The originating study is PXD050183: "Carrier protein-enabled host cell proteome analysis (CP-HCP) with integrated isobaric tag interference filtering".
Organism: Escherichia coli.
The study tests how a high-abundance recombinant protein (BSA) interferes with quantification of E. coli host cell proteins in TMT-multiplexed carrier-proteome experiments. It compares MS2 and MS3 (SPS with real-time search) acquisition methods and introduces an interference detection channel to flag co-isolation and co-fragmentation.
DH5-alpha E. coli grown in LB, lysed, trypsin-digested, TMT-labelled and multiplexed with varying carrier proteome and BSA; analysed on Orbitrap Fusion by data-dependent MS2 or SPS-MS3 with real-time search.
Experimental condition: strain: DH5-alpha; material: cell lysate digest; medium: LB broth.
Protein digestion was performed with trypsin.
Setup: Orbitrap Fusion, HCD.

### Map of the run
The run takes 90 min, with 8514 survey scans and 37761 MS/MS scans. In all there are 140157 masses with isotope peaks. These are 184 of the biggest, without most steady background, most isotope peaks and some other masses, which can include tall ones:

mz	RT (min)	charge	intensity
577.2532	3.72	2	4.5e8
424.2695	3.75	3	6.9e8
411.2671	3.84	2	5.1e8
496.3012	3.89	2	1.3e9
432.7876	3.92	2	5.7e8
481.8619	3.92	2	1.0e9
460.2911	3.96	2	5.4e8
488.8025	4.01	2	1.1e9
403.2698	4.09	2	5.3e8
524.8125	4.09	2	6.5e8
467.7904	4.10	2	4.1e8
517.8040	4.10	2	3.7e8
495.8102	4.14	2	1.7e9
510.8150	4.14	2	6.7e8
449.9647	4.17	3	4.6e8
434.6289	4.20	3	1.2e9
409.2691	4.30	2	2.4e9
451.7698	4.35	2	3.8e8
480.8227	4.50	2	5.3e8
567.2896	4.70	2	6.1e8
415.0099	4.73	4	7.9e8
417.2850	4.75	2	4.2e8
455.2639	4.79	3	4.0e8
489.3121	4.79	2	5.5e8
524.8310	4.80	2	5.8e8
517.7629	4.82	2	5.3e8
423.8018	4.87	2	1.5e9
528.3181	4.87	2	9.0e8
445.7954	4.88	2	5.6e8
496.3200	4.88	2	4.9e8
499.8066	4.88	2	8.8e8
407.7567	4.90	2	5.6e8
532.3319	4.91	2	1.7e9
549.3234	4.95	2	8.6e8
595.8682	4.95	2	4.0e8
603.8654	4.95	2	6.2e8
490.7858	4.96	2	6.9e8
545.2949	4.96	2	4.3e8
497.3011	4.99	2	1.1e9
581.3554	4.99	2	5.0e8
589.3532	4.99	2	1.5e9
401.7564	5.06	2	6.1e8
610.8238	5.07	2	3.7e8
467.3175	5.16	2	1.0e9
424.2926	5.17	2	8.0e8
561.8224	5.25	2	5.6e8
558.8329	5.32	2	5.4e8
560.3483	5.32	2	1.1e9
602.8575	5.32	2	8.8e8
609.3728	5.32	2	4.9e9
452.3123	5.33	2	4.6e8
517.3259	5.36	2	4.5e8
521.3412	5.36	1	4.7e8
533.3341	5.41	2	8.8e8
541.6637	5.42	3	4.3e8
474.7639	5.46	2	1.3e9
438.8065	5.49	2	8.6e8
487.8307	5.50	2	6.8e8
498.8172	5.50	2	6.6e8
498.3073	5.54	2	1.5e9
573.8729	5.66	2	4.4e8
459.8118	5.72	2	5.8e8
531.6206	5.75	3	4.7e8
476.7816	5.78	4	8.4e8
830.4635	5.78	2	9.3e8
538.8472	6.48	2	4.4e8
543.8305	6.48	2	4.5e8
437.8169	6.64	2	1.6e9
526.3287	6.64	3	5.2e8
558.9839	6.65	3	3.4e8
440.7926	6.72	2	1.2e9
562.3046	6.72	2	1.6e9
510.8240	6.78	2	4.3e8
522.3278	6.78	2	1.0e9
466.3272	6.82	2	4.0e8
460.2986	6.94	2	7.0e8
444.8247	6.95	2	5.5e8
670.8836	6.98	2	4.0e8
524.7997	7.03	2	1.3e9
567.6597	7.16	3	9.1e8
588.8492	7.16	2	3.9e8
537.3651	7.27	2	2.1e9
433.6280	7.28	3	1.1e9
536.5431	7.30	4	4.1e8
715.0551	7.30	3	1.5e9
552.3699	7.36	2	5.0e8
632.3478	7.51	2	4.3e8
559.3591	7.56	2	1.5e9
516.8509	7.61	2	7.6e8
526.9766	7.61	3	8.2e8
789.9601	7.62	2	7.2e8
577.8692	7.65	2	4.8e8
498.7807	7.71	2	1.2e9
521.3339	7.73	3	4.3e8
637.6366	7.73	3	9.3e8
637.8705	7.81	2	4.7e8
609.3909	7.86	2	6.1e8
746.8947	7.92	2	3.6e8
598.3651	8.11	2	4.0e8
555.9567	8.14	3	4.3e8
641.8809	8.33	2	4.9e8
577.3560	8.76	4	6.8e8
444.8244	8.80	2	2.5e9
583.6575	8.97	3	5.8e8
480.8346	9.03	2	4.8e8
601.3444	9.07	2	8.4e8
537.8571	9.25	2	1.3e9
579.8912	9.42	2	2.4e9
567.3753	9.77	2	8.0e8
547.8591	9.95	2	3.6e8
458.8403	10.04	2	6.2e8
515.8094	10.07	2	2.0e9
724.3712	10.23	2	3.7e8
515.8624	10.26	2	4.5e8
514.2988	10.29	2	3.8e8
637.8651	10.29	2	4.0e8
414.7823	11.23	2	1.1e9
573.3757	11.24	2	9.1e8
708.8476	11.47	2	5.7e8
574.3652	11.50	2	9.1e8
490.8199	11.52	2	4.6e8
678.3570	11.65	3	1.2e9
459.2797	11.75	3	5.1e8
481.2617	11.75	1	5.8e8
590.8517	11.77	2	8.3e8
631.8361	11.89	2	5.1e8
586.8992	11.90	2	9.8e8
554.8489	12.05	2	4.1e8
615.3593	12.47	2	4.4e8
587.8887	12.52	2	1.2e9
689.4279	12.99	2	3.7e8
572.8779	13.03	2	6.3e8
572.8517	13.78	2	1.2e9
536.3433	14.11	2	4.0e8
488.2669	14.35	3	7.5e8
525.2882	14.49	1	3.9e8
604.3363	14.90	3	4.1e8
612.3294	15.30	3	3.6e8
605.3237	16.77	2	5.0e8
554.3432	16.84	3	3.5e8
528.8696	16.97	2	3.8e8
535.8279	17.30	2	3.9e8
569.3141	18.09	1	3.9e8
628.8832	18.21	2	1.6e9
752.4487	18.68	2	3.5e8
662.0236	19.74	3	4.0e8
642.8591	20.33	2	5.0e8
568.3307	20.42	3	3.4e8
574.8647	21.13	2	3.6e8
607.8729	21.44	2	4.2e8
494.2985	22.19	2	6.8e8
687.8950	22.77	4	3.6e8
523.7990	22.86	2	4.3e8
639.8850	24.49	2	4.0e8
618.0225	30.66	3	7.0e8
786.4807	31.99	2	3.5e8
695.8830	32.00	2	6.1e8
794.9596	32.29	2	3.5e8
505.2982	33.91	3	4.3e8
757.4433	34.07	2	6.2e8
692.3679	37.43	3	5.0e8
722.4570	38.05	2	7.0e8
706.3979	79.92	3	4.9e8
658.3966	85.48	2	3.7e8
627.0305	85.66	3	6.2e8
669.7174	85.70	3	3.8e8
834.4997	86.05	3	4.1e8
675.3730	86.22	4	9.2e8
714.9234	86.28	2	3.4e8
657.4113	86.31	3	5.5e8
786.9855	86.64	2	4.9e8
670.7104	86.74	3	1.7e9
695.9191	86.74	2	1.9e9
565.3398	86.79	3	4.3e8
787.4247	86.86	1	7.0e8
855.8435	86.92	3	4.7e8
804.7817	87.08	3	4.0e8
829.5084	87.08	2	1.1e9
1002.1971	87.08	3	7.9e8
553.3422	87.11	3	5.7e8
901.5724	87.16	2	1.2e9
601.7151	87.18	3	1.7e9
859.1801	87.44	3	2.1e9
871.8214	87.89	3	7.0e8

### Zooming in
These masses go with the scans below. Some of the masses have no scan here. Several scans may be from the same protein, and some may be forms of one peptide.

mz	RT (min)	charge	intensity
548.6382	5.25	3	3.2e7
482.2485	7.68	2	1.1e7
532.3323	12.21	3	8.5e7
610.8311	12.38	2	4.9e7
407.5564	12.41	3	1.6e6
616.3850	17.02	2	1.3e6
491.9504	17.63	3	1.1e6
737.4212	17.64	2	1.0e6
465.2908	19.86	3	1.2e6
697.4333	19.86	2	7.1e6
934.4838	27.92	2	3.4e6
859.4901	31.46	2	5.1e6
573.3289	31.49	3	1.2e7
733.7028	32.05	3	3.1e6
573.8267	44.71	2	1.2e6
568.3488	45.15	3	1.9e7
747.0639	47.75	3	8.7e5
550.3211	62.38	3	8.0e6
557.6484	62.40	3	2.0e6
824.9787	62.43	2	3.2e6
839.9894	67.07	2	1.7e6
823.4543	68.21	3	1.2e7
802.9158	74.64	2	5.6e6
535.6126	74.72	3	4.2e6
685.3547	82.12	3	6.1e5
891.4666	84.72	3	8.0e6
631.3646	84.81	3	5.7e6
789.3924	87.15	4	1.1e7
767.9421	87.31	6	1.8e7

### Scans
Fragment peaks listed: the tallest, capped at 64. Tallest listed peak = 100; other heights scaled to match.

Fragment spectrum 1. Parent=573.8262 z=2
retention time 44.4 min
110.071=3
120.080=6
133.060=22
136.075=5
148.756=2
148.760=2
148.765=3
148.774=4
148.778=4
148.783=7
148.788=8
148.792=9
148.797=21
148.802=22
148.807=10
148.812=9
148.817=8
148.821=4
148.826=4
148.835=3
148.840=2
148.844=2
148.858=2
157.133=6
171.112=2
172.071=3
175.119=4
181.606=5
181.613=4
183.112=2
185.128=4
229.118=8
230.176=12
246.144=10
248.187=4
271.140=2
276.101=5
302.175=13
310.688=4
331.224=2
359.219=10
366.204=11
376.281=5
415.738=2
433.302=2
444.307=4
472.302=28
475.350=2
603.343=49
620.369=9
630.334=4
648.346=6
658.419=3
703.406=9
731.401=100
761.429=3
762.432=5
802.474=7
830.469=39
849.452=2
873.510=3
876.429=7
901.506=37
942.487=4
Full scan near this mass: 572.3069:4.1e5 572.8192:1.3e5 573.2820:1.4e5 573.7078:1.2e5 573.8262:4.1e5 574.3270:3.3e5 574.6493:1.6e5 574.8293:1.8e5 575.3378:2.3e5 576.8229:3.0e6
Matched peaks: 133.06 -> y1+ +N, 246.14 -> y2+ +L, 359.22 -> b1+ +[+229.1629]-E, 472.30 -> b2+ +I, 603.34 -> b3+ +M, 731.40 -> b4+ +Q, 830.47 -> b5+ +V, 901.51 -> b6+ +A, 229.12 -> y2-NH3+, 331.22 -> a1+, 444.31 -> a2+, 703.41 -> a4+, 802.47 -> a5+, 873.51 -> a6+, 157.13 -> internal AL-CO, 171.11 -> internal VA, 185.13 -> internal AL
Suggested sequence: [+229.1629]-EIMQVALN, 99%
Protein: Polyribonucleotide nucleotidyltransferase (pnp, Q8X9M3)

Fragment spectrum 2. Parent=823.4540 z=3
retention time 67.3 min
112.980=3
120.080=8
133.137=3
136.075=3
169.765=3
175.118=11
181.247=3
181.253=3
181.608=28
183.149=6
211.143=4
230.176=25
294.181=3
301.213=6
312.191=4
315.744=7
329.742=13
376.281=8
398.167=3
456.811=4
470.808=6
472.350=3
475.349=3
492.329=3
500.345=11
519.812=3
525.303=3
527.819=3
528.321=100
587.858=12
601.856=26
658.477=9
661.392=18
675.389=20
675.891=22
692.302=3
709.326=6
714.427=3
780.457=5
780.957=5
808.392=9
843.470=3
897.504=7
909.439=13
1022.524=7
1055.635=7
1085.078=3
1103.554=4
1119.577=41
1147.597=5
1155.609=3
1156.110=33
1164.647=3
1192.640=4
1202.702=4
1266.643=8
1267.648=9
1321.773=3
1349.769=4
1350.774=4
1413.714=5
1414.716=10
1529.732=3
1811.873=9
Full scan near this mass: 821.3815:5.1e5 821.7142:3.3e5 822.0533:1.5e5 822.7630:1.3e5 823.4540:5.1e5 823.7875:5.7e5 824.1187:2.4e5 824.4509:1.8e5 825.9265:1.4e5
Matched peaks: 175.12 -> y1+ +R, 709.33 -> y5+, 808.39 -> y6+ +V, 909.44 -> y7+ +T, 1022.52 -> y8+ +L, 1119.58 -> y9+ +P, 1266.64 -> y10+ +F, 1413.71 -> y11+ +F, 301.21 -> b1+ +[+229.1629]-A, 658.48 -> b2+ +K[+229.1629], 329.74 -> b2++, 470.81 -> b5++ +PGQ, 1055.64 -> b6+ +D, 528.32 -> b6++, 1202.70 -> b7+ +F, 601.86 -> b7++, 1349.77 -> b8+ +F, 675.39 -> b8++, 780.46 -> b10++ +PL, 1147.60 -> b16++, 692.30 -> y5-NH3+, 519.81 -> b6-NH3++, 1321.77 -> a8+, 183.15 -> internal PL-CO, 211.14 -> internal PL, 294.18 -> internal PLT-H2O, 312.19 -> internal PLT, 398.17 -> internal PGQD, 525.30 -> internal PLTVN, 120.08 -> immonium F, 136.08 -> immonium Y, 675.89 -> b8++ 13C, 780.96 -> b10++ 13C, 1267.65 -> y10+ 13C, 1350.77 -> b8+ 13C
Suggested sequence: [+229.1629]-AK[+229.1629]PGQDFFPLTVNYQER, 99%
Protein: Polyribonucleotide nucleotidyltransferase (pnp, Q8X9M3)

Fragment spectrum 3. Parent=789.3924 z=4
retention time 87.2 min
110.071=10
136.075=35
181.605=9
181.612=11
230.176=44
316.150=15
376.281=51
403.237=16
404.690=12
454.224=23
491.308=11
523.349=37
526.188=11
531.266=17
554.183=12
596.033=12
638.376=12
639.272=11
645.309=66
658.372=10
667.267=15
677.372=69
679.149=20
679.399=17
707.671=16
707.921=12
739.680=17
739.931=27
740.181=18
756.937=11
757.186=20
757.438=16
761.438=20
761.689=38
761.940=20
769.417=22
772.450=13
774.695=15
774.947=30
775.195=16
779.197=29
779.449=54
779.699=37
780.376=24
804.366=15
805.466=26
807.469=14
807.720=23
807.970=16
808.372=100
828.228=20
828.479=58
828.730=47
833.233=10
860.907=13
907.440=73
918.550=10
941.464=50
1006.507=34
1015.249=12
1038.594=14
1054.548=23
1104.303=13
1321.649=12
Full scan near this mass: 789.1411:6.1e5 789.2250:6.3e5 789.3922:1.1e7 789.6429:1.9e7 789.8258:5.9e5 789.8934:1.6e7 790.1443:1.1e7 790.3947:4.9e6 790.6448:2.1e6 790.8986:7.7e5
Matched peaks: 376.28 -> y1+ +K[+229.1629], 523.35 -> y2+ +F, 638.38 -> y3+ +D, 769.42 -> y4+ +M, 941.46 -> y6+ +GD, 1054.55 -> y7+ +L, 804.37 -> y12++, 860.91 -> y13++ +L, 531.27 -> b3+ +[+229.1629]-EGD, 645.31 -> b4+ +N, 808.37 -> b5+ +Y, 907.44 -> b6+ +V, 1006.51 -> b7+ +V, 1321.65 -> b10+ +LSD, 780.38 -> a5+, 316.15 -> internal LSD, 110.07 -> immonium H, 136.08 -> immonium Y
Suggested sequence: [+229.1629]-EGDNYVVLSDILGDEDHLGDMDFK[+229.1629], 99%
Protein: Polyribonucleotide nucleotidyltransferase (pnp, Q8X9M3)

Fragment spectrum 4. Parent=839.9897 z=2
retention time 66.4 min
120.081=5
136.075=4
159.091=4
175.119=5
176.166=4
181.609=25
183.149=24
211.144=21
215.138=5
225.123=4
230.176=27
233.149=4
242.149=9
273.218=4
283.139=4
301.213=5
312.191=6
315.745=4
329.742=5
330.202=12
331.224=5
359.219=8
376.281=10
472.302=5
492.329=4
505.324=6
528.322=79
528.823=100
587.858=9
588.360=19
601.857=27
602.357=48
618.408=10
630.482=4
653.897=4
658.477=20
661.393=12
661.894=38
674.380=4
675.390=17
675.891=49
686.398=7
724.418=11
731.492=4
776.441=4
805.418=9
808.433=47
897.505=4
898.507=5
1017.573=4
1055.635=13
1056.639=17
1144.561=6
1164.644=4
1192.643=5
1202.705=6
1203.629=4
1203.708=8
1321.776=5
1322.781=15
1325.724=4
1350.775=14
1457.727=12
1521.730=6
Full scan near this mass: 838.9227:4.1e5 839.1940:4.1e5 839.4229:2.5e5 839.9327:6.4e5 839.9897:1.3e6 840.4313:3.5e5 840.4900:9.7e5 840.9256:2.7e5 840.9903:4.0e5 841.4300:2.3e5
Compared with scan 2, the neutral mass is about 789.38 Da lighter. Recurring here: scan 2's b1+, b2+, b6+, b6++, b7+, b7++ and b8++. Moved by the same mass: scan 2's y8+ to 233.15 (y2+ here), y9+ to 330.20 (y3+ here).
Matched peaks: 233.15 -> y2+ +LT, 330.20 -> y3+ +P, 301.21 -> b1+ +[+229.1629]-A, 658.48 -> b2+ +K[+229.1629], 1055.64 -> b6+, 528.32 -> b6++, 1202.71 -> b7+ +F, 601.86 -> b7++, 675.39 -> b8++ +F, 215.14 -> y2-H2O+, 312.19 -> y3-H2O+, 273.22 -> a1+, 630.48 -> a2+, 120.08 -> immonium F, 528.82 -> b6++ 13C, 1056.64 -> b6+ 13C, 1203.71 -> b7+ 13C
Suggested sequence: [+229.1629]-AK[+229.1629]PGQDFFPLT, 99%
Protein: Polyribonucleotide nucleotidyltransferase (pnp, Q8X9M3)

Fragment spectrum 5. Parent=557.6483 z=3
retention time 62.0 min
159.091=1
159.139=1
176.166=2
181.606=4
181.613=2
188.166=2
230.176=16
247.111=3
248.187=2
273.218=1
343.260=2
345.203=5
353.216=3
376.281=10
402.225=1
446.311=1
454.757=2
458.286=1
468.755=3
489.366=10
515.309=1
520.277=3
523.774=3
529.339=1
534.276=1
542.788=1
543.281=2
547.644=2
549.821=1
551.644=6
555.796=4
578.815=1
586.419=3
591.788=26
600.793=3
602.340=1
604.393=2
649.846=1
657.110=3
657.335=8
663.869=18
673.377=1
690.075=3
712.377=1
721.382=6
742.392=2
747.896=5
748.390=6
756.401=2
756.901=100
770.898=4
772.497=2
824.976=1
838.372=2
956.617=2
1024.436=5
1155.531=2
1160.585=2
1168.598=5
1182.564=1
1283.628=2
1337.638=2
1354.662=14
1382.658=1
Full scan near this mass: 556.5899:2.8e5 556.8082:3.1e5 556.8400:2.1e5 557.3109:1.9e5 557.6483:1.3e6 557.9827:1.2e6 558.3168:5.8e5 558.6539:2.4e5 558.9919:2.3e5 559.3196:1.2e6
Matched peaks: 376.28 -> y1+ +K[+229.1629], 489.37 -> y2+ +I, 578.82 -> y8++, 663.87 -> y10++ +GI, 345.20 -> b1+ +[+229.1629]-D, 402.23 -> b2+ +G, 515.31 -> b3+ +I, 602.34 -> b4+ +S, 673.38 -> b5+ +A, 1182.56 -> b9+, 551.64 -> prec-H2O+++
Suggested sequence: [+229.1629]-DGISALQMDIK[+229.1629] with a sodium ion in place of a proton (+21.982 Da) (unlocalised), 90%
Protein: Polyribonucleotide nucleotidyltransferase (pnp, Q8X9M3)

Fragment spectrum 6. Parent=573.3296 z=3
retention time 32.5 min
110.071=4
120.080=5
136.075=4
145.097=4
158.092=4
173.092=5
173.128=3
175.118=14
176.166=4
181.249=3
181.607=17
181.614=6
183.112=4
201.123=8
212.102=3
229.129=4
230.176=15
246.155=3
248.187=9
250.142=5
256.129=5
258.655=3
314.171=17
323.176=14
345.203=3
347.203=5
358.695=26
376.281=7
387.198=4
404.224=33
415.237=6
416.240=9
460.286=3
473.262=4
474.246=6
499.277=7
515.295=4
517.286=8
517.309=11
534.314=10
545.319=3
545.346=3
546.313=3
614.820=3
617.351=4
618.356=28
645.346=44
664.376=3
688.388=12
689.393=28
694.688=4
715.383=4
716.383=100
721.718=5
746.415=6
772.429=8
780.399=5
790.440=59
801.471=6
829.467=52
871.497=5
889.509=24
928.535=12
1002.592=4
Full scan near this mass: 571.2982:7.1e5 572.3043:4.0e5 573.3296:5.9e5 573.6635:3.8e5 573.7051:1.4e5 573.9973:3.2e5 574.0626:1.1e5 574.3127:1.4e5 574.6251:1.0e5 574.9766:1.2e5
Matched peaks: 175.12 -> y1+ +R, 246.16 -> y2+ +A, 347.20 -> y3+ +T, 404.22 -> y4+ +G, 517.31 -> y5+ +L, 618.36 -> y6+ +T, 689.39 -> y7+ +A, 345.20 -> y7++, 790.44 -> y8+ +T, 889.51 -> y9+ +V, 1002.59 -> y10+ +L, 517.29 -> b3+ +[+229.1629]-GET, 645.35 -> b4+ +Q, 716.38 -> b5+ +A, 829.47 -> b6+ +L, 928.54 -> b7+ +V, 158.09 -> y1-NH3+, 229.13 -> y2-NH3+, 387.20 -> y4-NH3+, 772.43 -> y8-H2O+, 871.50 -> y9-H2O+, 145.10 -> internal TA-CO, 173.09 -> internal TA, 173.13 -> internal VT-CO, 183.11 -> internal VT-H2O, 201.12 -> internal VT
Suggested sequence: [+229.1629]-GETQALVTATLGTAR, 99%
Protein: Polyribonucleotide nucleotidyltransferase (pnp, Q8X9M3)

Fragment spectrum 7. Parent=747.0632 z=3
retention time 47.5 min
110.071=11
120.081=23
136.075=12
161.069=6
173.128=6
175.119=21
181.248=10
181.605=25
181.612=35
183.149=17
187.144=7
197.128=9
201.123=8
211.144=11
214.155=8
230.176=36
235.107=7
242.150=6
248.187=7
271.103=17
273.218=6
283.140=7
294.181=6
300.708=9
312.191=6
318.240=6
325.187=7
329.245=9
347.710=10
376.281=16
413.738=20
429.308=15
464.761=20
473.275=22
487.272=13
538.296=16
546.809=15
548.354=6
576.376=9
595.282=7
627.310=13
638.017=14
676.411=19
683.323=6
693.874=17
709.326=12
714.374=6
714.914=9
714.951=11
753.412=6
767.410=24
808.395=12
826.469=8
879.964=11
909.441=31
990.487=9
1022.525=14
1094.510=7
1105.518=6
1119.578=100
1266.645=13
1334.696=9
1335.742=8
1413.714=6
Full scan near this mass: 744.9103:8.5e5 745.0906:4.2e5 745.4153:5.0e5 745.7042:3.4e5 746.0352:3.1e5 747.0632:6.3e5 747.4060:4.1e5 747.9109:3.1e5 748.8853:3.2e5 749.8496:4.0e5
Compared with scan 2, this peptide measures about 229.17 Da lighter. Shared peaks include that scan's y1+, y5+, y6+, y7+, y8+, y9+, y10+ and y11+. Moved by the same mass, divided by the ion's charge: scan 2's b6+ to 826.47, b6++ to 413.74, b7++ to 487.27.
Matched peaks: 175.12 -> y1+ +R, 595.28 -> y4+ +YQE, 709.33 -> y5+ +N, 808.40 -> y6+ +V, 909.44 -> y7+ +T, 1022.53 -> y8+ +L, 1119.58 -> y9+ +P, 1266.65 -> y10+ +F, 1413.71 -> y11+ +F, 826.47 -> b6+, 413.74 -> b6++, 487.27 -> b7++ +F, 347.71 -> b5-NH3++, 283.14 -> internal PGQ, 294.18 -> internal PLT-H2O, 312.19 -> internal PLT, 120.08 -> immonium F, 136.08 -> immonium Y
Suggested sequence: AK[+229.1629]PGQDFFPLTVNYQER, 99%
Protein: Polyribonucleotide nucleotidyltransferase (pnp, Q8X9M3)

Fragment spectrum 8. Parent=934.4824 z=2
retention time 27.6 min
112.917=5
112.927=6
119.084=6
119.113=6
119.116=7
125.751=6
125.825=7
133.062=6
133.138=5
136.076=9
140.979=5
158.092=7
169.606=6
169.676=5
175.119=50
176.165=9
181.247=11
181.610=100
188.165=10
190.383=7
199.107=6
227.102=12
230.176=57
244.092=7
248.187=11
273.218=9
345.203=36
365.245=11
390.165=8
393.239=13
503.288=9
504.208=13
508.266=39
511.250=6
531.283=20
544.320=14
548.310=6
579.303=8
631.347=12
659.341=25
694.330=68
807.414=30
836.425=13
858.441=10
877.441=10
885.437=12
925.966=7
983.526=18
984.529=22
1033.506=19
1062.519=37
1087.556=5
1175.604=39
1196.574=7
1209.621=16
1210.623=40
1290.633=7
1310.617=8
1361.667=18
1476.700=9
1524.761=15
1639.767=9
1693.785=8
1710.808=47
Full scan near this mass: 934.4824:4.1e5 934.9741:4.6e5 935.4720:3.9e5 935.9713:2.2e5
Matched peaks: 175.12 -> y1+ +R, 544.32 -> y5+, 983.53 -> y9+, 1209.62 -> y11+ +PE, 345.20 -> b1+ +[+229.1629]-D, 531.28 -> b2+ +W, 659.34 -> b3+ +Q, 885.44 -> b5+ +PE, 158.09 -> y1-NH3+, 503.29 -> a2+, 631.35 -> a3+, 925.97 -> prec-NH3++, 511.25 -> internal PVNEA, 984.53 -> y9+ 13C
Suggested sequence: [+229.1629]-DWQPEPVNEALNAR, 70%
Protein: Polyribonucleotide nucleotidyltransferase (pnp, Q8X9M3), if the peptide is right

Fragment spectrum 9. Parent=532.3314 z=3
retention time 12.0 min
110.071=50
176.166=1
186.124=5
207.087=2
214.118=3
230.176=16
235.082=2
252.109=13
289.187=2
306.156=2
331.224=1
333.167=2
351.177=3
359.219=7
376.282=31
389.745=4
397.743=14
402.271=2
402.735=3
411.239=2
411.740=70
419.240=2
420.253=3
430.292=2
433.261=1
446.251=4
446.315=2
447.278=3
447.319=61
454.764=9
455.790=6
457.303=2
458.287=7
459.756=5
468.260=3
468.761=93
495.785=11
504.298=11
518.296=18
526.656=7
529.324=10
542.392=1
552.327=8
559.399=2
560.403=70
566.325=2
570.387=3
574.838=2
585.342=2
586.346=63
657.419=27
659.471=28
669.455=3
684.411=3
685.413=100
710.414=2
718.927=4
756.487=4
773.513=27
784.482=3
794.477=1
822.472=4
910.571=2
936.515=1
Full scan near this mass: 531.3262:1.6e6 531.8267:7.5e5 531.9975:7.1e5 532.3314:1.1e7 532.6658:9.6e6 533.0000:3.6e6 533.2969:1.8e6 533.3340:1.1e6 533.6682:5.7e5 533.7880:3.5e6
Matched peaks: -
Suggested sequence: no confident match

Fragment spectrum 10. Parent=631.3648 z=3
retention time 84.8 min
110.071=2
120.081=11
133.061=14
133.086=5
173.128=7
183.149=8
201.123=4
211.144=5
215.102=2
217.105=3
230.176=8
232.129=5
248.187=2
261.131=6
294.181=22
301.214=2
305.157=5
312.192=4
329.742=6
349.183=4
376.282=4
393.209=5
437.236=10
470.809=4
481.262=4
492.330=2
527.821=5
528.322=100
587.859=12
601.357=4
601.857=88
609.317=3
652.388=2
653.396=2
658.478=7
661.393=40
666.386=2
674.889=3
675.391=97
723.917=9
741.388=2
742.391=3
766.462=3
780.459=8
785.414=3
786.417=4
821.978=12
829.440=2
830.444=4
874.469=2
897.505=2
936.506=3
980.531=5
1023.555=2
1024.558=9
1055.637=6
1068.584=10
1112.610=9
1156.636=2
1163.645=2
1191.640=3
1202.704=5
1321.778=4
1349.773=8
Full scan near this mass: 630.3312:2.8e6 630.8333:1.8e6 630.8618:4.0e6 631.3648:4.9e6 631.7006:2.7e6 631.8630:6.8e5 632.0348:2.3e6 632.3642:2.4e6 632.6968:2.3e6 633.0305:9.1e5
Compared with scan 4, this peptide measures about 213.11 Da heavier. Recurring here: that scan's b1+, b2+, b6+, b6++, b7+, b7++ and b8++.
Matched peaks: 133.06 -> y1+ +N, 232.13 -> y2+ +V, 301.21 -> b1+ +[+229.1629]-A, 658.48 -> b2+ +K[+229.1629], 329.74 -> b2++, 470.81 -> b5++ +PGQ, 1055.64 -> b6+ +D, 528.32 -> b6++, 1202.70 -> b7+ +F, 601.86 -> b7++, 1349.77 -> b8+ +F, 675.39 -> b8++, 723.92 -> b9++ +P, 780.46 -> b10++ +L, 215.10 -> y2-NH3+, 666.39 -> b8-H2O++, 821.98 -> b11-H2O++, 1321.78 -> a8+, 173.13 -> internal TV-CO, 183.15 -> internal PL-CO, 201.12 -> internal TV, 211.14 -> internal PL, 294.18 -> internal PLT-H2O, 312.19 -> internal PLT, 120.08 -> immonium F
Suggested sequence: [+229.1629]-AK[+229.1629]PGQDFFPLTVN, 99%
Protein: Polyribonucleotide nucleotidyltransferase (pnp, Q8X9M3)

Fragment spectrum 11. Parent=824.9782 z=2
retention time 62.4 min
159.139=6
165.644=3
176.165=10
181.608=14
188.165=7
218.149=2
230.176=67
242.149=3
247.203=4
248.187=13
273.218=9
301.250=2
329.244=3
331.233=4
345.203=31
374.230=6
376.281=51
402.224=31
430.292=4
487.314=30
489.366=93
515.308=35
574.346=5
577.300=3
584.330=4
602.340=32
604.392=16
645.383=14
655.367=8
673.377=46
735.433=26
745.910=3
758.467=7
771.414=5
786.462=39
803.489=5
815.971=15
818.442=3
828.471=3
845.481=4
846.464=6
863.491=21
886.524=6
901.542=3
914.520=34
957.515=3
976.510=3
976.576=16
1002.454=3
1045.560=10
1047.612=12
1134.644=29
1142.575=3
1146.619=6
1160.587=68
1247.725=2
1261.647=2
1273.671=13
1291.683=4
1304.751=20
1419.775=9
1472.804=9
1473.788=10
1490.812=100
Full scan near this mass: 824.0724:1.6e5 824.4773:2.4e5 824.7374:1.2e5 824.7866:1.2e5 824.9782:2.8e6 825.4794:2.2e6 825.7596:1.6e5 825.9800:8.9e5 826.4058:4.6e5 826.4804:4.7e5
Compared with scan 5, this peptide measures about 21.98 Da lighter. Shared peaks include scan 5's b1+, b2+, b3+, b4+, b5+, y1+ and y2+. Shifted by that mass: scan 5's b9+ to 1160.59.
Matched peaks: 376.28 -> y1+ +K[+229.1629], 489.37 -> y2+ +I, 604.39 -> y3+ +D, 735.43 -> y4+ +M, 863.49 -> y5+ +Q, 976.58 -> y6+ +L, 1047.61 -> y7+ +A, 1134.64 -> y8+ +S, 1247.73 -> y9+ +I, 1304.75 -> y10+ +G, 345.20 -> b1+ +[+229.1629]-D, 402.22 -> b2+ +G, 515.31 -> b3+ +I, 602.34 -> b4+ +S, 673.38 -> b5+ +A, 786.46 -> b6+ +L, 914.52 -> b7+ +Q, 1045.56 -> b8+ +M, 1160.59 -> b9+ +D, 1273.67 -> b10+ +I, 845.48 -> y5-H2O+, 846.46 -> y5-NH3+, 584.33 -> b4-H2O+, 655.37 -> b5-H2O+, 1142.58 -> b9-H2O+, 374.23 -> a2+, 487.31 -> a3+, 574.35 -> a4+, 645.38 -> a5+, 758.47 -> a6+, 886.52 -> a7+, 815.97 -> prec-H2O++, 242.15 -> internal LQ
Suggested sequence: [+229.1629]-DGISALQMDIK[+229.1629], 99%
Protein: Polyribonucleotide nucleotidyltransferase (pnp, Q8X9M3)

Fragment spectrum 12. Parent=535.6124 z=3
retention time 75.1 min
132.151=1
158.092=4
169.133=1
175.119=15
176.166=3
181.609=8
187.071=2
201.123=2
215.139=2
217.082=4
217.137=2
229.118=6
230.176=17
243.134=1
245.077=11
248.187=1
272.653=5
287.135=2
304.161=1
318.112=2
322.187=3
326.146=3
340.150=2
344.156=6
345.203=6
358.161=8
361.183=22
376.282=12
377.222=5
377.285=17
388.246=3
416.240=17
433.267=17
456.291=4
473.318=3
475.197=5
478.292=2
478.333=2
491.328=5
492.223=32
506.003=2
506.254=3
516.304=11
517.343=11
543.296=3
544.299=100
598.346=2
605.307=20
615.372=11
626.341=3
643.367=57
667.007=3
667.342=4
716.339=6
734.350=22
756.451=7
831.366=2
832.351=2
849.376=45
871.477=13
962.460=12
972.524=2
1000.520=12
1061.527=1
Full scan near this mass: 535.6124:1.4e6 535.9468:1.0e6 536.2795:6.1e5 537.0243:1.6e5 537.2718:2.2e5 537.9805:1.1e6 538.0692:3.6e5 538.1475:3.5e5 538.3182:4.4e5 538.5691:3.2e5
Matched peaks: 175.12 -> y1+ +R, 304.16 -> y2+ +E, 361.18 -> y3+ +G, 492.22 -> y4+ +M, 605.31 -> y5+ +L, 734.35 -> y6+ +E, 849.38 -> y7+ +D, 962.46 -> y8+ +L, 1061.53 -> y9+ +V, 544.30 -> b3+ +[+229.1629]-DAQ, 643.37 -> b4+ +V, 756.45 -> b5+ +L, 871.48 -> b6+ +D, 1000.52 -> b7+ +E, 158.09 -> y1-NH3+, 287.14 -> y2-NH3+, 344.16 -> y3-NH3+, 475.20 -> y4-NH3+, 716.34 -> y6-H2O+, 831.37 -> y7-H2O+, 832.35 -> y7-NH3+, 626.34 -> b4-NH3+, 972.52 -> a7+, 187.07 -> internal GE, 201.12 -> internal LD-CO, 215.14 -> internal EL-CO, 217.08 -> internal DE-CO, 229.12 -> internal LD, 243.13 -> internal EL, 245.08 -> internal DE, 318.11 -> internal MGE, 340.15 -> internal LDE-H2O, 358.16 -> internal LDE
Suggested sequence: [+229.1629]-DAQVLDELMGER, 99%
Protein: Polyribonucleotide nucleotidyltransferase (pnp, Q8X9M3)

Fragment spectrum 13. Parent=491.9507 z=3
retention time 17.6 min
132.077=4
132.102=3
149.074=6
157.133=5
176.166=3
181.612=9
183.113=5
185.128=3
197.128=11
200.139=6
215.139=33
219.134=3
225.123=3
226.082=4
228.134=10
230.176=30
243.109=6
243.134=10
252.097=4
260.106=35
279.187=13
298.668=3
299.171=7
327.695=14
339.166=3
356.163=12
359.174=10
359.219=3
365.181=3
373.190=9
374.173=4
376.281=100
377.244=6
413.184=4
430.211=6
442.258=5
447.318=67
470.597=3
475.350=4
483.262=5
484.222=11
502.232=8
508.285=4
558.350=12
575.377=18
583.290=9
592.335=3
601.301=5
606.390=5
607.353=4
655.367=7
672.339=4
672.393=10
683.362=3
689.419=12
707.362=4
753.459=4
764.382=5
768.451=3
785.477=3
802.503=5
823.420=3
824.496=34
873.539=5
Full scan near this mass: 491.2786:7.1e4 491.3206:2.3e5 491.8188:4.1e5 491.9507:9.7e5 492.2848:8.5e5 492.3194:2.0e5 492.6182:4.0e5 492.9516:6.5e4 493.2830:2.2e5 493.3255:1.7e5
Matched peaks: 376.28 -> y1+ +K[+229.1629], 447.32 -> y2+ +A, 575.38 -> y3+ +Q, 689.42 -> y4+ +N, 802.50 -> y5+ +L, 873.54 -> y6+ +A, 243.13 -> b2+ +EI, 374.17 -> b3+ +M, 502.23 -> b4+ +Q, 601.30 -> b5+ +V, 672.34 -> b6+ +A, 558.35 -> y3-NH3+, 672.39 -> y4-NH3+, 785.48 -> y5-NH3+, 225.12 -> b2-H2O+, 356.16 -> b3-H2O+, 484.22 -> b4-H2O+, 583.29 -> b5-H2O+, 215.14 -> a2+, 157.13 -> internal AL-CO, 185.13 -> internal AL, 200.14 -> internal QV-CO, 228.13 -> internal QV, 243.11 -> internal NQ, 260.11 -> internal MQ, 299.17 -> internal QVA, 359.17 -> internal MQV, 373.19 -> internal IMQ, 430.21 -> internal MQVA
Suggested sequence: EIMQVALNQAK[+229.1629], 99%
Protein: Polyribonucleotide nucleotidyltransferase (pnp, Q8X9M3)

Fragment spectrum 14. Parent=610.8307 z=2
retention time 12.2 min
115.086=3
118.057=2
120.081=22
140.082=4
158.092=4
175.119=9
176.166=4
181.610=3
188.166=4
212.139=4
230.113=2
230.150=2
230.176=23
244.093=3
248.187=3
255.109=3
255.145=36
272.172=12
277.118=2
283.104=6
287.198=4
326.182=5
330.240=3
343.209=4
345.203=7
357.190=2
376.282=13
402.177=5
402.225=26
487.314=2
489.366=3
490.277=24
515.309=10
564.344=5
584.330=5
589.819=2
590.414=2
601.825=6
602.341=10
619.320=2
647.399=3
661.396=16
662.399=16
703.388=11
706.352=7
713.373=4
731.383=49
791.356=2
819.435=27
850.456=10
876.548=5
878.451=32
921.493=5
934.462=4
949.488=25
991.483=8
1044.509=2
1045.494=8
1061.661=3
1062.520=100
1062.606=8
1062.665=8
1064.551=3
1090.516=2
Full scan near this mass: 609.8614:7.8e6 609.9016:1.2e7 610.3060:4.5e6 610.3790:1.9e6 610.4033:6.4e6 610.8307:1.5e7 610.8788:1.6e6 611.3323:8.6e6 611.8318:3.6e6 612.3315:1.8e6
Matched peaks: 175.12 -> y1+ +R, 272.17 -> y2+ +P, 343.21 -> y3+ +A, 490.28 -> y4+ +F, 619.32 -> y5+ +E, 706.35 -> y6+ +S, 819.44 -> y7+ +I, 934.46 -> y8+ +D, 602.34 -> b4+, 731.38 -> b5+ +E, 878.45 -> b6+ +F, 949.49 -> b7+ +A, 158.09 -> y1-NH3+, 255.15 -> y2-NH3+, 326.18 -> y3-NH3+, 713.37 -> b5-H2O+, 850.46 -> a6+, 921.49 -> a7+, 601.83 -> prec-H2O++, 277.12 -> internal EF, 120.08 -> immonium F
Suggested sequence: [+229.1629]-GDISEFAPR, 99%
Protein: Polyribonucleotide nucleotidyltransferase (pnp, Q8X9M3)

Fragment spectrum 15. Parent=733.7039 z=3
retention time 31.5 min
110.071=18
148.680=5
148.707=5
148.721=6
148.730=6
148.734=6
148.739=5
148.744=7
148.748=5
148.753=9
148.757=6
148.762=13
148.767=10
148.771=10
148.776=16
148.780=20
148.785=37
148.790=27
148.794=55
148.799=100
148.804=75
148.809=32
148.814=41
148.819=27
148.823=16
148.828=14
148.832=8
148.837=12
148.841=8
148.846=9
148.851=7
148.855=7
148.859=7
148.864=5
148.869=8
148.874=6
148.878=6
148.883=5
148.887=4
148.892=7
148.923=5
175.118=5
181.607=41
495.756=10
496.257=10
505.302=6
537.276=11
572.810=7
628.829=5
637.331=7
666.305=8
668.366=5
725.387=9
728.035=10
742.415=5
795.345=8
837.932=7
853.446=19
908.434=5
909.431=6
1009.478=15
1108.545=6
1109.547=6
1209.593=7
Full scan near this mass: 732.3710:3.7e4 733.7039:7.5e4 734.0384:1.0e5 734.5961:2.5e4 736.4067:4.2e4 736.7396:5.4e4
Matched peaks: 175.12 -> y1+ +R, 666.31 -> y6+, 795.35 -> y7+ +E, 908.43 -> y8+ +L, 1009.48 -> y9+ +T, 1108.55 -> y10+ +V, 1209.59 -> y11+ +T, 505.30 -> b2+ +[+229.1629]-FQ, 668.37 -> b3+ +Y, 725.39 -> b4+ +G, 853.45 -> b5+ +Q, 495.76 -> b6++ +H, 537.28 -> b7-H2O++, 637.33 -> b9-H2O++, 837.93 -> b13-NH3++, 728.04 -> prec-NH3+++, 110.07 -> immonium H, 496.26 -> b6++ 13C, 909.43 -> y8+ 13C, 1109.55 -> y10+ 13C
Suggested sequence: [+229.1629]-FQYGQHTVTLETGMMAR, 99%
Protein: Polyribonucleotide nucleotidyltransferase (pnp, Q8X9M3)

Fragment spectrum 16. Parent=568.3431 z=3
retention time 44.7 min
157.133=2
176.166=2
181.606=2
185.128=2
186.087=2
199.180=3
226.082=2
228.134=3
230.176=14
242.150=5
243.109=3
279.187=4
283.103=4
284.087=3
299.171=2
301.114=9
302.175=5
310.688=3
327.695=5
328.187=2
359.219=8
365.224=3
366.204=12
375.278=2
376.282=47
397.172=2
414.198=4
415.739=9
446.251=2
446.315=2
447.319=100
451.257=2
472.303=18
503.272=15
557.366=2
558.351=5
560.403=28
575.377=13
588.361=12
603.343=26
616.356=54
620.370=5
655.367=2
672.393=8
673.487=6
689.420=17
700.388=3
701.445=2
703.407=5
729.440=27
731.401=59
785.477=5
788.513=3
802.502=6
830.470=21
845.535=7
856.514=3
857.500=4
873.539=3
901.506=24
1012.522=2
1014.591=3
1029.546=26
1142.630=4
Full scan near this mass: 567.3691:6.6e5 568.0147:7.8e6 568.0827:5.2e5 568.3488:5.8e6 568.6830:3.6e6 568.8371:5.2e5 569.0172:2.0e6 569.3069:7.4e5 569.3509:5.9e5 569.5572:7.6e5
Compared with scan 13, the neutral mass is about 229.18 Da heavier. The peaks in common include scan 13's y1+, y2+, y3+, y4+, y5+ and y6+. Moved by the same mass: that scan's b2+ to 472.30, b3+ to 603.34, b4+ to 731.40, b5+ to 830.47, b6+ to 901.51.
Matched peaks: 376.28 -> y1+ +K[+229.1629], 447.32 -> y2+ +A, 575.38 -> y3+ +Q, 689.42 -> y4+ +N, 802.50 -> y5+ +L, 873.54 -> y6+ +A, 616.36 -> y9++ +MQV, 359.22 -> b1+ +[+229.1629]-E, 472.30 -> b2+ +I, 603.34 -> b3+ +M, 731.40 -> b4+ +Q, 830.47 -> b5+ +V, 901.51 -> b6+ +A, 1014.59 -> b7+ +L, 557.37 -> y3-H2O+, 558.35 -> y3-NH3+, 672.39 -> y4-NH3+, 785.48 -> y5-NH3+, 856.51 -> y6-NH3+, 703.41 -> a4+, 157.13 -> internal AL-CO, 185.13 -> internal AL, 228.13 -> internal QV, 243.11 -> internal NQ, 299.17 -> internal QVA
Suggested sequence: [+229.1629]-EIMQVALNQAK[+229.1629], 99%
Protein: Polyribonucleotide nucleotidyltransferase (pnp, Q8X9M3)
Likely also present: [+229.1629]-ESGIIQGDLIAK[+229.1629] [z=3] - 446.25 -> b2+, 503.27 -> b3+, 560.40 -> y3+, 673.49 -> y4+, 729.44 -> b5+, 788.51 -> y5+, 845.54 -> y6+, 857.50 -> b6+, 1029.55 -> b8+, 1142.63 -> b9+

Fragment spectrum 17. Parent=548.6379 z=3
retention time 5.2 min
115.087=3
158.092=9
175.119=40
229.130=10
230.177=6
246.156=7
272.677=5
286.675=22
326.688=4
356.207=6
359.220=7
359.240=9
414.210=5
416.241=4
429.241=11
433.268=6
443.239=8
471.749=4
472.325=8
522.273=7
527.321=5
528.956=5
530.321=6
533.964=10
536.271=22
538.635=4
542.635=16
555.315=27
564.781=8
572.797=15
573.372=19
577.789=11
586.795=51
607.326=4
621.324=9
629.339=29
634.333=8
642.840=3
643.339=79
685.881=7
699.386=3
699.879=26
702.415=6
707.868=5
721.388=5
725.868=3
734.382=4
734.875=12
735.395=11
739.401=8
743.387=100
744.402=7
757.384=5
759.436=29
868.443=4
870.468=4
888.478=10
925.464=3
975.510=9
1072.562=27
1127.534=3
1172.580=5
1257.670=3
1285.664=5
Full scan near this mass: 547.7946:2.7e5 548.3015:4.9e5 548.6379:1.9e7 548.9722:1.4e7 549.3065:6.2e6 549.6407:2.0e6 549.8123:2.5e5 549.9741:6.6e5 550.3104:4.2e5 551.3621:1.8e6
Matched peaks: 175.12 -> y1+ +R, 246.16 -> y2+ +A, 359.24 -> y3+ +I, 472.33 -> y4+ +L, 573.37 -> y5+ +T, 702.42 -> y6+ +E, 759.44 -> y7+ +G, 888.48 -> y8+ +E, 975.51 -> y9+ +S, 1072.56 -> y10+ +P, 359.22 -> b1+ +[+229.1629]-E, 416.24 -> b2+ +G, 286.68 -> b3++ +R, 443.24 -> b6++ +PSE, 471.75 -> b7++ +G, 536.27 -> b8++ +E, 1172.58 -> b9+ +T, 586.80 -> b9++, 1285.66 -> b10+ +L, 643.34 -> b10++, 699.88 -> b11++ +I, 735.40 -> b12++ +A, 158.09 -> y1-NH3+, 229.13 -> y2-NH3+, 870.47 -> y8-H2O+, 555.32 -> b3-NH3+, 326.69 -> b4-NH3++, 739.40 -> b5-NH3+, 868.44 -> b6-NH3+, 925.46 -> b7-NH3+, 577.79 -> b9-H2O++, 634.33 -> b10-H2O++, 1257.67 -> a10+, 542.64 -> prec-H2O+++
Suggested sequence: [+229.1629]-EGRPSEGETLIAR, 99%
Protein: Polyribonucleotide nucleotidyltransferase (pnp, Q8X9M3)

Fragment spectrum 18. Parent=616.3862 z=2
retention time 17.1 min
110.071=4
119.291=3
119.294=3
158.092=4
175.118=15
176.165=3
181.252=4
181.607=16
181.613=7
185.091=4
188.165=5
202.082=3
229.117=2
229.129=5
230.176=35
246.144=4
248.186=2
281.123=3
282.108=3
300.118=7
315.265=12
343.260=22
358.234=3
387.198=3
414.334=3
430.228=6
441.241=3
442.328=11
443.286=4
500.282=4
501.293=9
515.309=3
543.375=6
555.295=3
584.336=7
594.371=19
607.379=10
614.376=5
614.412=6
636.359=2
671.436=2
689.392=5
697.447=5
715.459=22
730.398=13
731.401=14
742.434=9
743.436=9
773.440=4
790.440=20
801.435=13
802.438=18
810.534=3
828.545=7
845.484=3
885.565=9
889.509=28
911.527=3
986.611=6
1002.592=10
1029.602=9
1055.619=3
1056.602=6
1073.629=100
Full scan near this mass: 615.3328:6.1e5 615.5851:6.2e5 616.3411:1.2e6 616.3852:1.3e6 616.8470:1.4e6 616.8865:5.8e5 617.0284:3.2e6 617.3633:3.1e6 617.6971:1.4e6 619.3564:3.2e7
Against scan 6, the neutral mass is about 486.21 Da lighter. Recurring here: that scan's y1+, y7+, y8+ and y9+. Shifted by that mass: that scan's b6+ to 343.26 (b1+ here), b7+ to 442.33 (b2+ here).
Matched peaks: 175.12 -> y1+ +R, 689.39 -> y7+, 790.44 -> y8+ +T, 889.51 -> y9+ +V, 343.26 -> b1+ +[+229.1629]-L, 442.33 -> b2+ +V, 543.38 -> b3+ +T, 614.41 -> b4+ +A, 715.46 -> b5+ +T, 828.55 -> b6+ +L, 885.57 -> b7+ +G, 986.61 -> b8+ +T, 158.09 -> y1-NH3+, 229.13 -> y2-NH3+, 387.20 -> y4-NH3+, 500.28 -> y5-NH3+, 697.45 -> b5-H2O+, 810.53 -> b6-H2O+, 315.27 -> a1+, 414.33 -> a2+, 607.38 -> prec-H2O++
Suggested sequence: [+229.1629]-LVTATLGTAR, 99%
Protein: Polyribonucleotide nucleotidyltransferase (pnp, Q8X9M3)

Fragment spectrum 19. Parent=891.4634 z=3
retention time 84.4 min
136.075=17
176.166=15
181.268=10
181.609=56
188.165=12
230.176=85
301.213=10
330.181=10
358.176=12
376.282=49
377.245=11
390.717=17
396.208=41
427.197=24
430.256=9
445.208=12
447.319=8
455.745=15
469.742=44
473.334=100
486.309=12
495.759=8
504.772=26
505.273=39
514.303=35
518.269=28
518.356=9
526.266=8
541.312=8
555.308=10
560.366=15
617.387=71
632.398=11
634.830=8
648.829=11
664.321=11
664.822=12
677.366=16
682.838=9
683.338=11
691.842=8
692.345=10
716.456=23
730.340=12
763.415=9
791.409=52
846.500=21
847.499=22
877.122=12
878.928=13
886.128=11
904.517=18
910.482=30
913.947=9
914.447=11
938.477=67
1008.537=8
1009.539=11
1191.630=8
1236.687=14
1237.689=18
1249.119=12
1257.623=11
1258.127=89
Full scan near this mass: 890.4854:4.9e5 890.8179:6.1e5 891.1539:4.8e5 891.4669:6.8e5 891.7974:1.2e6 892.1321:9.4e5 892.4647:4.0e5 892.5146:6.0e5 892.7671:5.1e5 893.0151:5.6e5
Matched peaks: 376.28 -> y1+ +K[+229.1629], 473.33 -> y2+ +P, 560.37 -> y3+ +S, 617.39 -> y4+ +G, 716.46 -> y5+ +V, 847.50 -> y6+ +M, 904.52 -> y7+ +G, 1191.63 -> y10+ +GET, 377.25 -> b1+ +[+229.1629]-F, 514.30 -> b2+ +H, 677.37 -> b3+ +Y, 791.41 -> b4+ +N, 396.21 -> b4++, 938.48 -> b5+ +F, 469.74 -> b5++, 518.27 -> b6++ +P, 691.84 -> b9++ +PYS, 330.18 -> b3-H2O++, 682.84 -> b9-H2O++, 683.34 -> b9-NH3++, 486.31 -> a2+, 763.42 -> a4+, 910.48 -> a5+, 358.18 -> internal PPY, 136.08 -> immonium Y, 692.35 -> b9++ 13C
Suggested sequence: [+229.1629]-FHYNFPPYSVGETGMVGSPK[+229.1629], 99%
Protein: Polyribonucleotide nucleotidyltransferase (pnp, Q8X9M3)

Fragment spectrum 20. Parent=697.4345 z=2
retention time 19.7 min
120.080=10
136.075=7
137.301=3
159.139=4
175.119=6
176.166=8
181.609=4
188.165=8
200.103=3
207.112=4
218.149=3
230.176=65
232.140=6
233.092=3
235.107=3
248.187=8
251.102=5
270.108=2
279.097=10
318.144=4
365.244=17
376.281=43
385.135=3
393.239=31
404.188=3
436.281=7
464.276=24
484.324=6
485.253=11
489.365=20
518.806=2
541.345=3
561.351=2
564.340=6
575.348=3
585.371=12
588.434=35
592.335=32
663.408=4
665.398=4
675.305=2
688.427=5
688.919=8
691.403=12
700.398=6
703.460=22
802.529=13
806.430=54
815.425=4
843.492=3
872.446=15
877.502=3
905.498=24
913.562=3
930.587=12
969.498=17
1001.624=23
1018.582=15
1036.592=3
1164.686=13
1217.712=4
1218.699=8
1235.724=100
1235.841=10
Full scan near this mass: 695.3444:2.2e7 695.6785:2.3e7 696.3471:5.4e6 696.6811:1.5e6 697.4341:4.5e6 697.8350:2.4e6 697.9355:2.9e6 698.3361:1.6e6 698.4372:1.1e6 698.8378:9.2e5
Matched peaks: 376.28 -> y1+ +K[+229.1629], 489.37 -> y2+ +I, 588.43 -> y3+ +V, 703.46 -> y4+ +D, 802.53 -> y5+ +V, 930.59 -> y6+ +Q, 1001.62 -> y7+ +A, 393.24 -> b1+ +[+229.1629]-Y, 464.28 -> b2+ +A, 592.34 -> b3+ +Q, 691.40 -> b4+ +V, 806.43 -> b5+ +D, 905.50 -> b6+ +V, 1018.58 -> b7+ +I, 913.56 -> y6-NH3+, 365.24 -> a1+, 436.28 -> a2+, 564.34 -> a3+, 663.41 -> a4+, 877.50 -> a6+, 688.43 -> prec-H2O++, 688.92 -> prec-NH3++, 200.10 -> internal AQ, 136.08 -> immonium Y
Suggested sequence: [+229.1629]-YAQVDVIK[+229.1629], 99%
Protein: Polyribonucleotide nucleotidyltransferase (pnp, Q8X9M3)

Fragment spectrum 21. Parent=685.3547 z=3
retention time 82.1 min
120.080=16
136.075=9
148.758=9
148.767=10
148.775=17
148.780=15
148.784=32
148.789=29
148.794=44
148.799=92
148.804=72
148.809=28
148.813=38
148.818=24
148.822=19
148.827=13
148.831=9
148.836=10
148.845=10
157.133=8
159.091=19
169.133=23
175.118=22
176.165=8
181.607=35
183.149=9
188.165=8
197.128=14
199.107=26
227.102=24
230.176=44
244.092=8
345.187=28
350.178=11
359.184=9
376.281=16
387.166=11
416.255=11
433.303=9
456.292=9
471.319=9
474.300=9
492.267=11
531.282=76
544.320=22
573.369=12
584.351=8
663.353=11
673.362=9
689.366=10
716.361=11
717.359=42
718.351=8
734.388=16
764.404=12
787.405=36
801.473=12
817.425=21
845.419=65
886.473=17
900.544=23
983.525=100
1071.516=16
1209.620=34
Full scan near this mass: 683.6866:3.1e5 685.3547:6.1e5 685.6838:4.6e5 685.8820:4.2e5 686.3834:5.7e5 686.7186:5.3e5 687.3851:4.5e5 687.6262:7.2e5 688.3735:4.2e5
Matched peaks: 175.12 -> y1+ +R, 544.32 -> y5+, 673.36 -> y6+ +E, 787.41 -> y7+ +N, 886.47 -> y8+ +V, 983.53 -> y9+ +P, 492.27 -> y9++, 1209.62 -> y11+ +PE, 531.28 -> b2+ +[+229.1629]-WD, 717.36 -> b3+ +W, 845.42 -> b4+ +Q, 1071.52 -> b6+ +PE, 689.37 -> a3+, 817.43 -> a4+, 159.09 -> immonium W
Suggested sequence: [+229.1629]-WDWQPEPVNEALNAR, 99%
Protein: Polyribonucleotide nucleotidyltransferase (pnp, Q8X9M3)

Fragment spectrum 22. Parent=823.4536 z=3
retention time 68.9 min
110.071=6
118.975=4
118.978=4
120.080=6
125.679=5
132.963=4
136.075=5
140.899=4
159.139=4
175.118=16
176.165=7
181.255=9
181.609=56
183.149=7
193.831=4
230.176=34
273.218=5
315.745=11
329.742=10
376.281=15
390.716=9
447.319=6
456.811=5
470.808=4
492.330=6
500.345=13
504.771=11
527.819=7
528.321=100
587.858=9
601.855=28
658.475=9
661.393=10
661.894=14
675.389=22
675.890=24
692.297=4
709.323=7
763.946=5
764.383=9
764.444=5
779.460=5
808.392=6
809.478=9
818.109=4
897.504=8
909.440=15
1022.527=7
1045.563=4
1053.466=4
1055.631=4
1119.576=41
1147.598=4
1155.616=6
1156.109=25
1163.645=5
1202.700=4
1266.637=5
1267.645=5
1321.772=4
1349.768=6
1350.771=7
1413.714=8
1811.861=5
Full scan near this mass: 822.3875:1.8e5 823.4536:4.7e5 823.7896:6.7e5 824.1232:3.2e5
The same precursor as scan 2, but 2 min later. Shared peaks include that scan's y1+, y5+, y6+, y7+, y8+, y9+, y10+ and y11+.
Matched peaks: 175.12 -> y1+ +R, 709.32 -> y5+, 808.39 -> y6+ +V, 909.44 -> y7+ +T, 1022.53 -> y8+ +L, 1119.58 -> y9+ +P, 1266.64 -> y10+ +F, 1413.71 -> y11+ +F, 658.48 -> b2+ +[+229.1629]-AK[+229.1629], 329.74 -> b2++, 470.81 -> b5++ +PGQ, 1055.63 -> b6+ +D, 528.32 -> b6++, 1202.70 -> b7+ +F, 601.86 -> b7++, 1349.77 -> b8+ +F, 675.39 -> b8++, 1147.60 -> b16++, 692.30 -> y5-NH3+, 273.22 -> a1+, 1321.77 -> a8+, 120.08 -> immonium F, 136.08 -> immonium Y, 675.89 -> b8++ 13C, 1267.65 -> y10+ 13C, 1350.77 -> b8+ 13C
Suggested sequence: [+229.1629]-AK[+229.1629]PGQDFFPLTVNYQER, 99%
Protein: Polyribonucleotide nucleotidyltransferase (pnp, Q8X9M3)

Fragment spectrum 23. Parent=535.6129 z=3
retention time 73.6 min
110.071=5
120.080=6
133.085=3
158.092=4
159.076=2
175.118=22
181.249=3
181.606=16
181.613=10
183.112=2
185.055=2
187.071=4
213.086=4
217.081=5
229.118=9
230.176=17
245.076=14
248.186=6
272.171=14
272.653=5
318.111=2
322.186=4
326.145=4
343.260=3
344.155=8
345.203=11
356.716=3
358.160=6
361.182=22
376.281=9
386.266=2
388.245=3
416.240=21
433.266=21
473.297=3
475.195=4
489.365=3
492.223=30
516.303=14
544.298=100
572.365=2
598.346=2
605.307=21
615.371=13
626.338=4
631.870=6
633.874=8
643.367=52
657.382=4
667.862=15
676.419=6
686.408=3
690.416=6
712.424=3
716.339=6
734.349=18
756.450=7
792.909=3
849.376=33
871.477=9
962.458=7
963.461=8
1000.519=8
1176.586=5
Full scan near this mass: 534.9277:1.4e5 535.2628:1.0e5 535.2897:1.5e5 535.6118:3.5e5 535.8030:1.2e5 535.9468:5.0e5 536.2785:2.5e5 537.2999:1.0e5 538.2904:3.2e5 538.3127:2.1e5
Same precursor as scan 12, but 2 min earlier. The peaks in common include scan 12's b7+, y1+, y3+, y4+, y5+, y6+, y7+ and y8+.
Matched peaks: 175.12 -> y1+ +R, 361.18 -> y3+ +GE, 492.22 -> y4+ +M, 605.31 -> y5+ +L, 734.35 -> y6+ +E, 849.38 -> y7+ +D, 962.46 -> y8+ +L, 345.20 -> b1+ +[+229.1629]-D, 416.24 -> b2+ +A, 544.30 -> b3+ +Q, 643.37 -> b4+ +V, 756.45 -> b5+ +L, 871.48 -> b6+ +D, 1000.52 -> b7+ +E, 158.09 -> y1-NH3+, 344.16 -> y3-NH3+, 475.20 -> y4-NH3+, 716.34 -> y6-H2O+, 626.34 -> b4-NH3+, 388.25 -> a2+, 516.30 -> a3+, 615.37 -> a4+, 159.08 -> internal GE-CO, 187.07 -> internal GE, 217.08 -> internal DE-CO, 229.12 -> internal LD, 245.08 -> internal DE, 318.11 -> internal MGE, 358.16 -> internal LDE, 963.46 -> y8+ 13C
Suggested sequence: [+229.1629]-DAQVLDELMGER, 99%
Protein: Polyribonucleotide nucleotidyltransferase (pnp, Q8X9M3)

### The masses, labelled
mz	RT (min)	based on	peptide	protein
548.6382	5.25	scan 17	[+229.1629]-EGRPSEGETLIAR	pnp
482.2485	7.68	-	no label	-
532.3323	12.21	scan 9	no label	-
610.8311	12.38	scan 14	[+229.1629]-GDISEFAPR	pnp
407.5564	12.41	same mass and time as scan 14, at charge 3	[+229.1629]-GDISEFAPR	pnp
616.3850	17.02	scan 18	[+229.1629]-LVTATLGTAR	pnp
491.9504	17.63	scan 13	EIMQVALNQAK[+229.1629]	pnp
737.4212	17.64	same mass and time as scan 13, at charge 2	EIMQVALNQAK[+229.1629]	pnp
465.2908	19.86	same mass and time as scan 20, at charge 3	[+229.1629]-YAQVDVIK[+229.1629]	pnp
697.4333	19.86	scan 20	[+229.1629]-YAQVDVIK[+229.1629]	pnp
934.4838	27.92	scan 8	[+229.1629]-DWQPEPVNEALNAR (uncertain)	pnp, if the peptide is right
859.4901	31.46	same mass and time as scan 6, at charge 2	[+229.1629]-GETQALVTATLGTAR	pnp
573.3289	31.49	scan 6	[+229.1629]-GETQALVTATLGTAR	pnp
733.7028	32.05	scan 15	[+229.1629]-FQYGQHTVTLETGMMAR	pnp
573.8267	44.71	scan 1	[+229.1629]-EIMQVALN	pnp
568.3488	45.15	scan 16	[+229.1629]-EIMQVALNQAK[+229.1629]	pnp
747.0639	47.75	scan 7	AK[+229.1629]PGQDFFPLTVNYQER	pnp
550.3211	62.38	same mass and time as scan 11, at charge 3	[+229.1629]-DGISALQMDIK[+229.1629]	pnp
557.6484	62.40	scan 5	[+229.1629]-DGISALQMDIK[+229.1629] with a sodium ion in place of a proton (+21.982 Da); the site is not settled	pnp
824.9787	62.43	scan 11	[+229.1629]-DGISALQMDIK[+229.1629]	pnp
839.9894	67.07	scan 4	[+229.1629]-AK[+229.1629]PGQDFFPLT	pnp
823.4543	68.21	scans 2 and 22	[+229.1629]-AK[+229.1629]PGQDFFPLTVNYQER	pnp
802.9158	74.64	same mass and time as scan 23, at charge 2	[+229.1629]-DAQVLDELMGER	pnp
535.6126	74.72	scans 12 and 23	[+229.1629]-DAQVLDELMGER	pnp
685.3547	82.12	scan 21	[+229.1629]-WDWQPEPVNEALNAR	pnp
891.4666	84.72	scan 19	[+229.1629]-FHYNFPPYSVGETGMVGSPK[+229.1629]	pnp
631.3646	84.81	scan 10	[+229.1629]-AK[+229.1629]PGQDFFPLTVN	pnp
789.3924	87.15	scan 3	[+229.1629]-EGDNYVVLSDILGDEDHLGDMDFK[+229.1629]	pnp
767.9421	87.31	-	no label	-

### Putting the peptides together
- Scans 1, 2, 3, 4, 5, 6, 7, 10, 11, 12, 13, 14, 15, 16, 17, 18, 19, 20, 21, 22 and 23: 16 peptides of Polyribonucleotide nucleotidyltransferase (pnp, Q8X9M3). These scans cover residues 9-25, 50-66, 81-93, 231-245, 267-274, 346-372, 378-397, 471-494, 500-510, 517-527 and 546-554 of its 711 residues. Scan 8 may belong here too.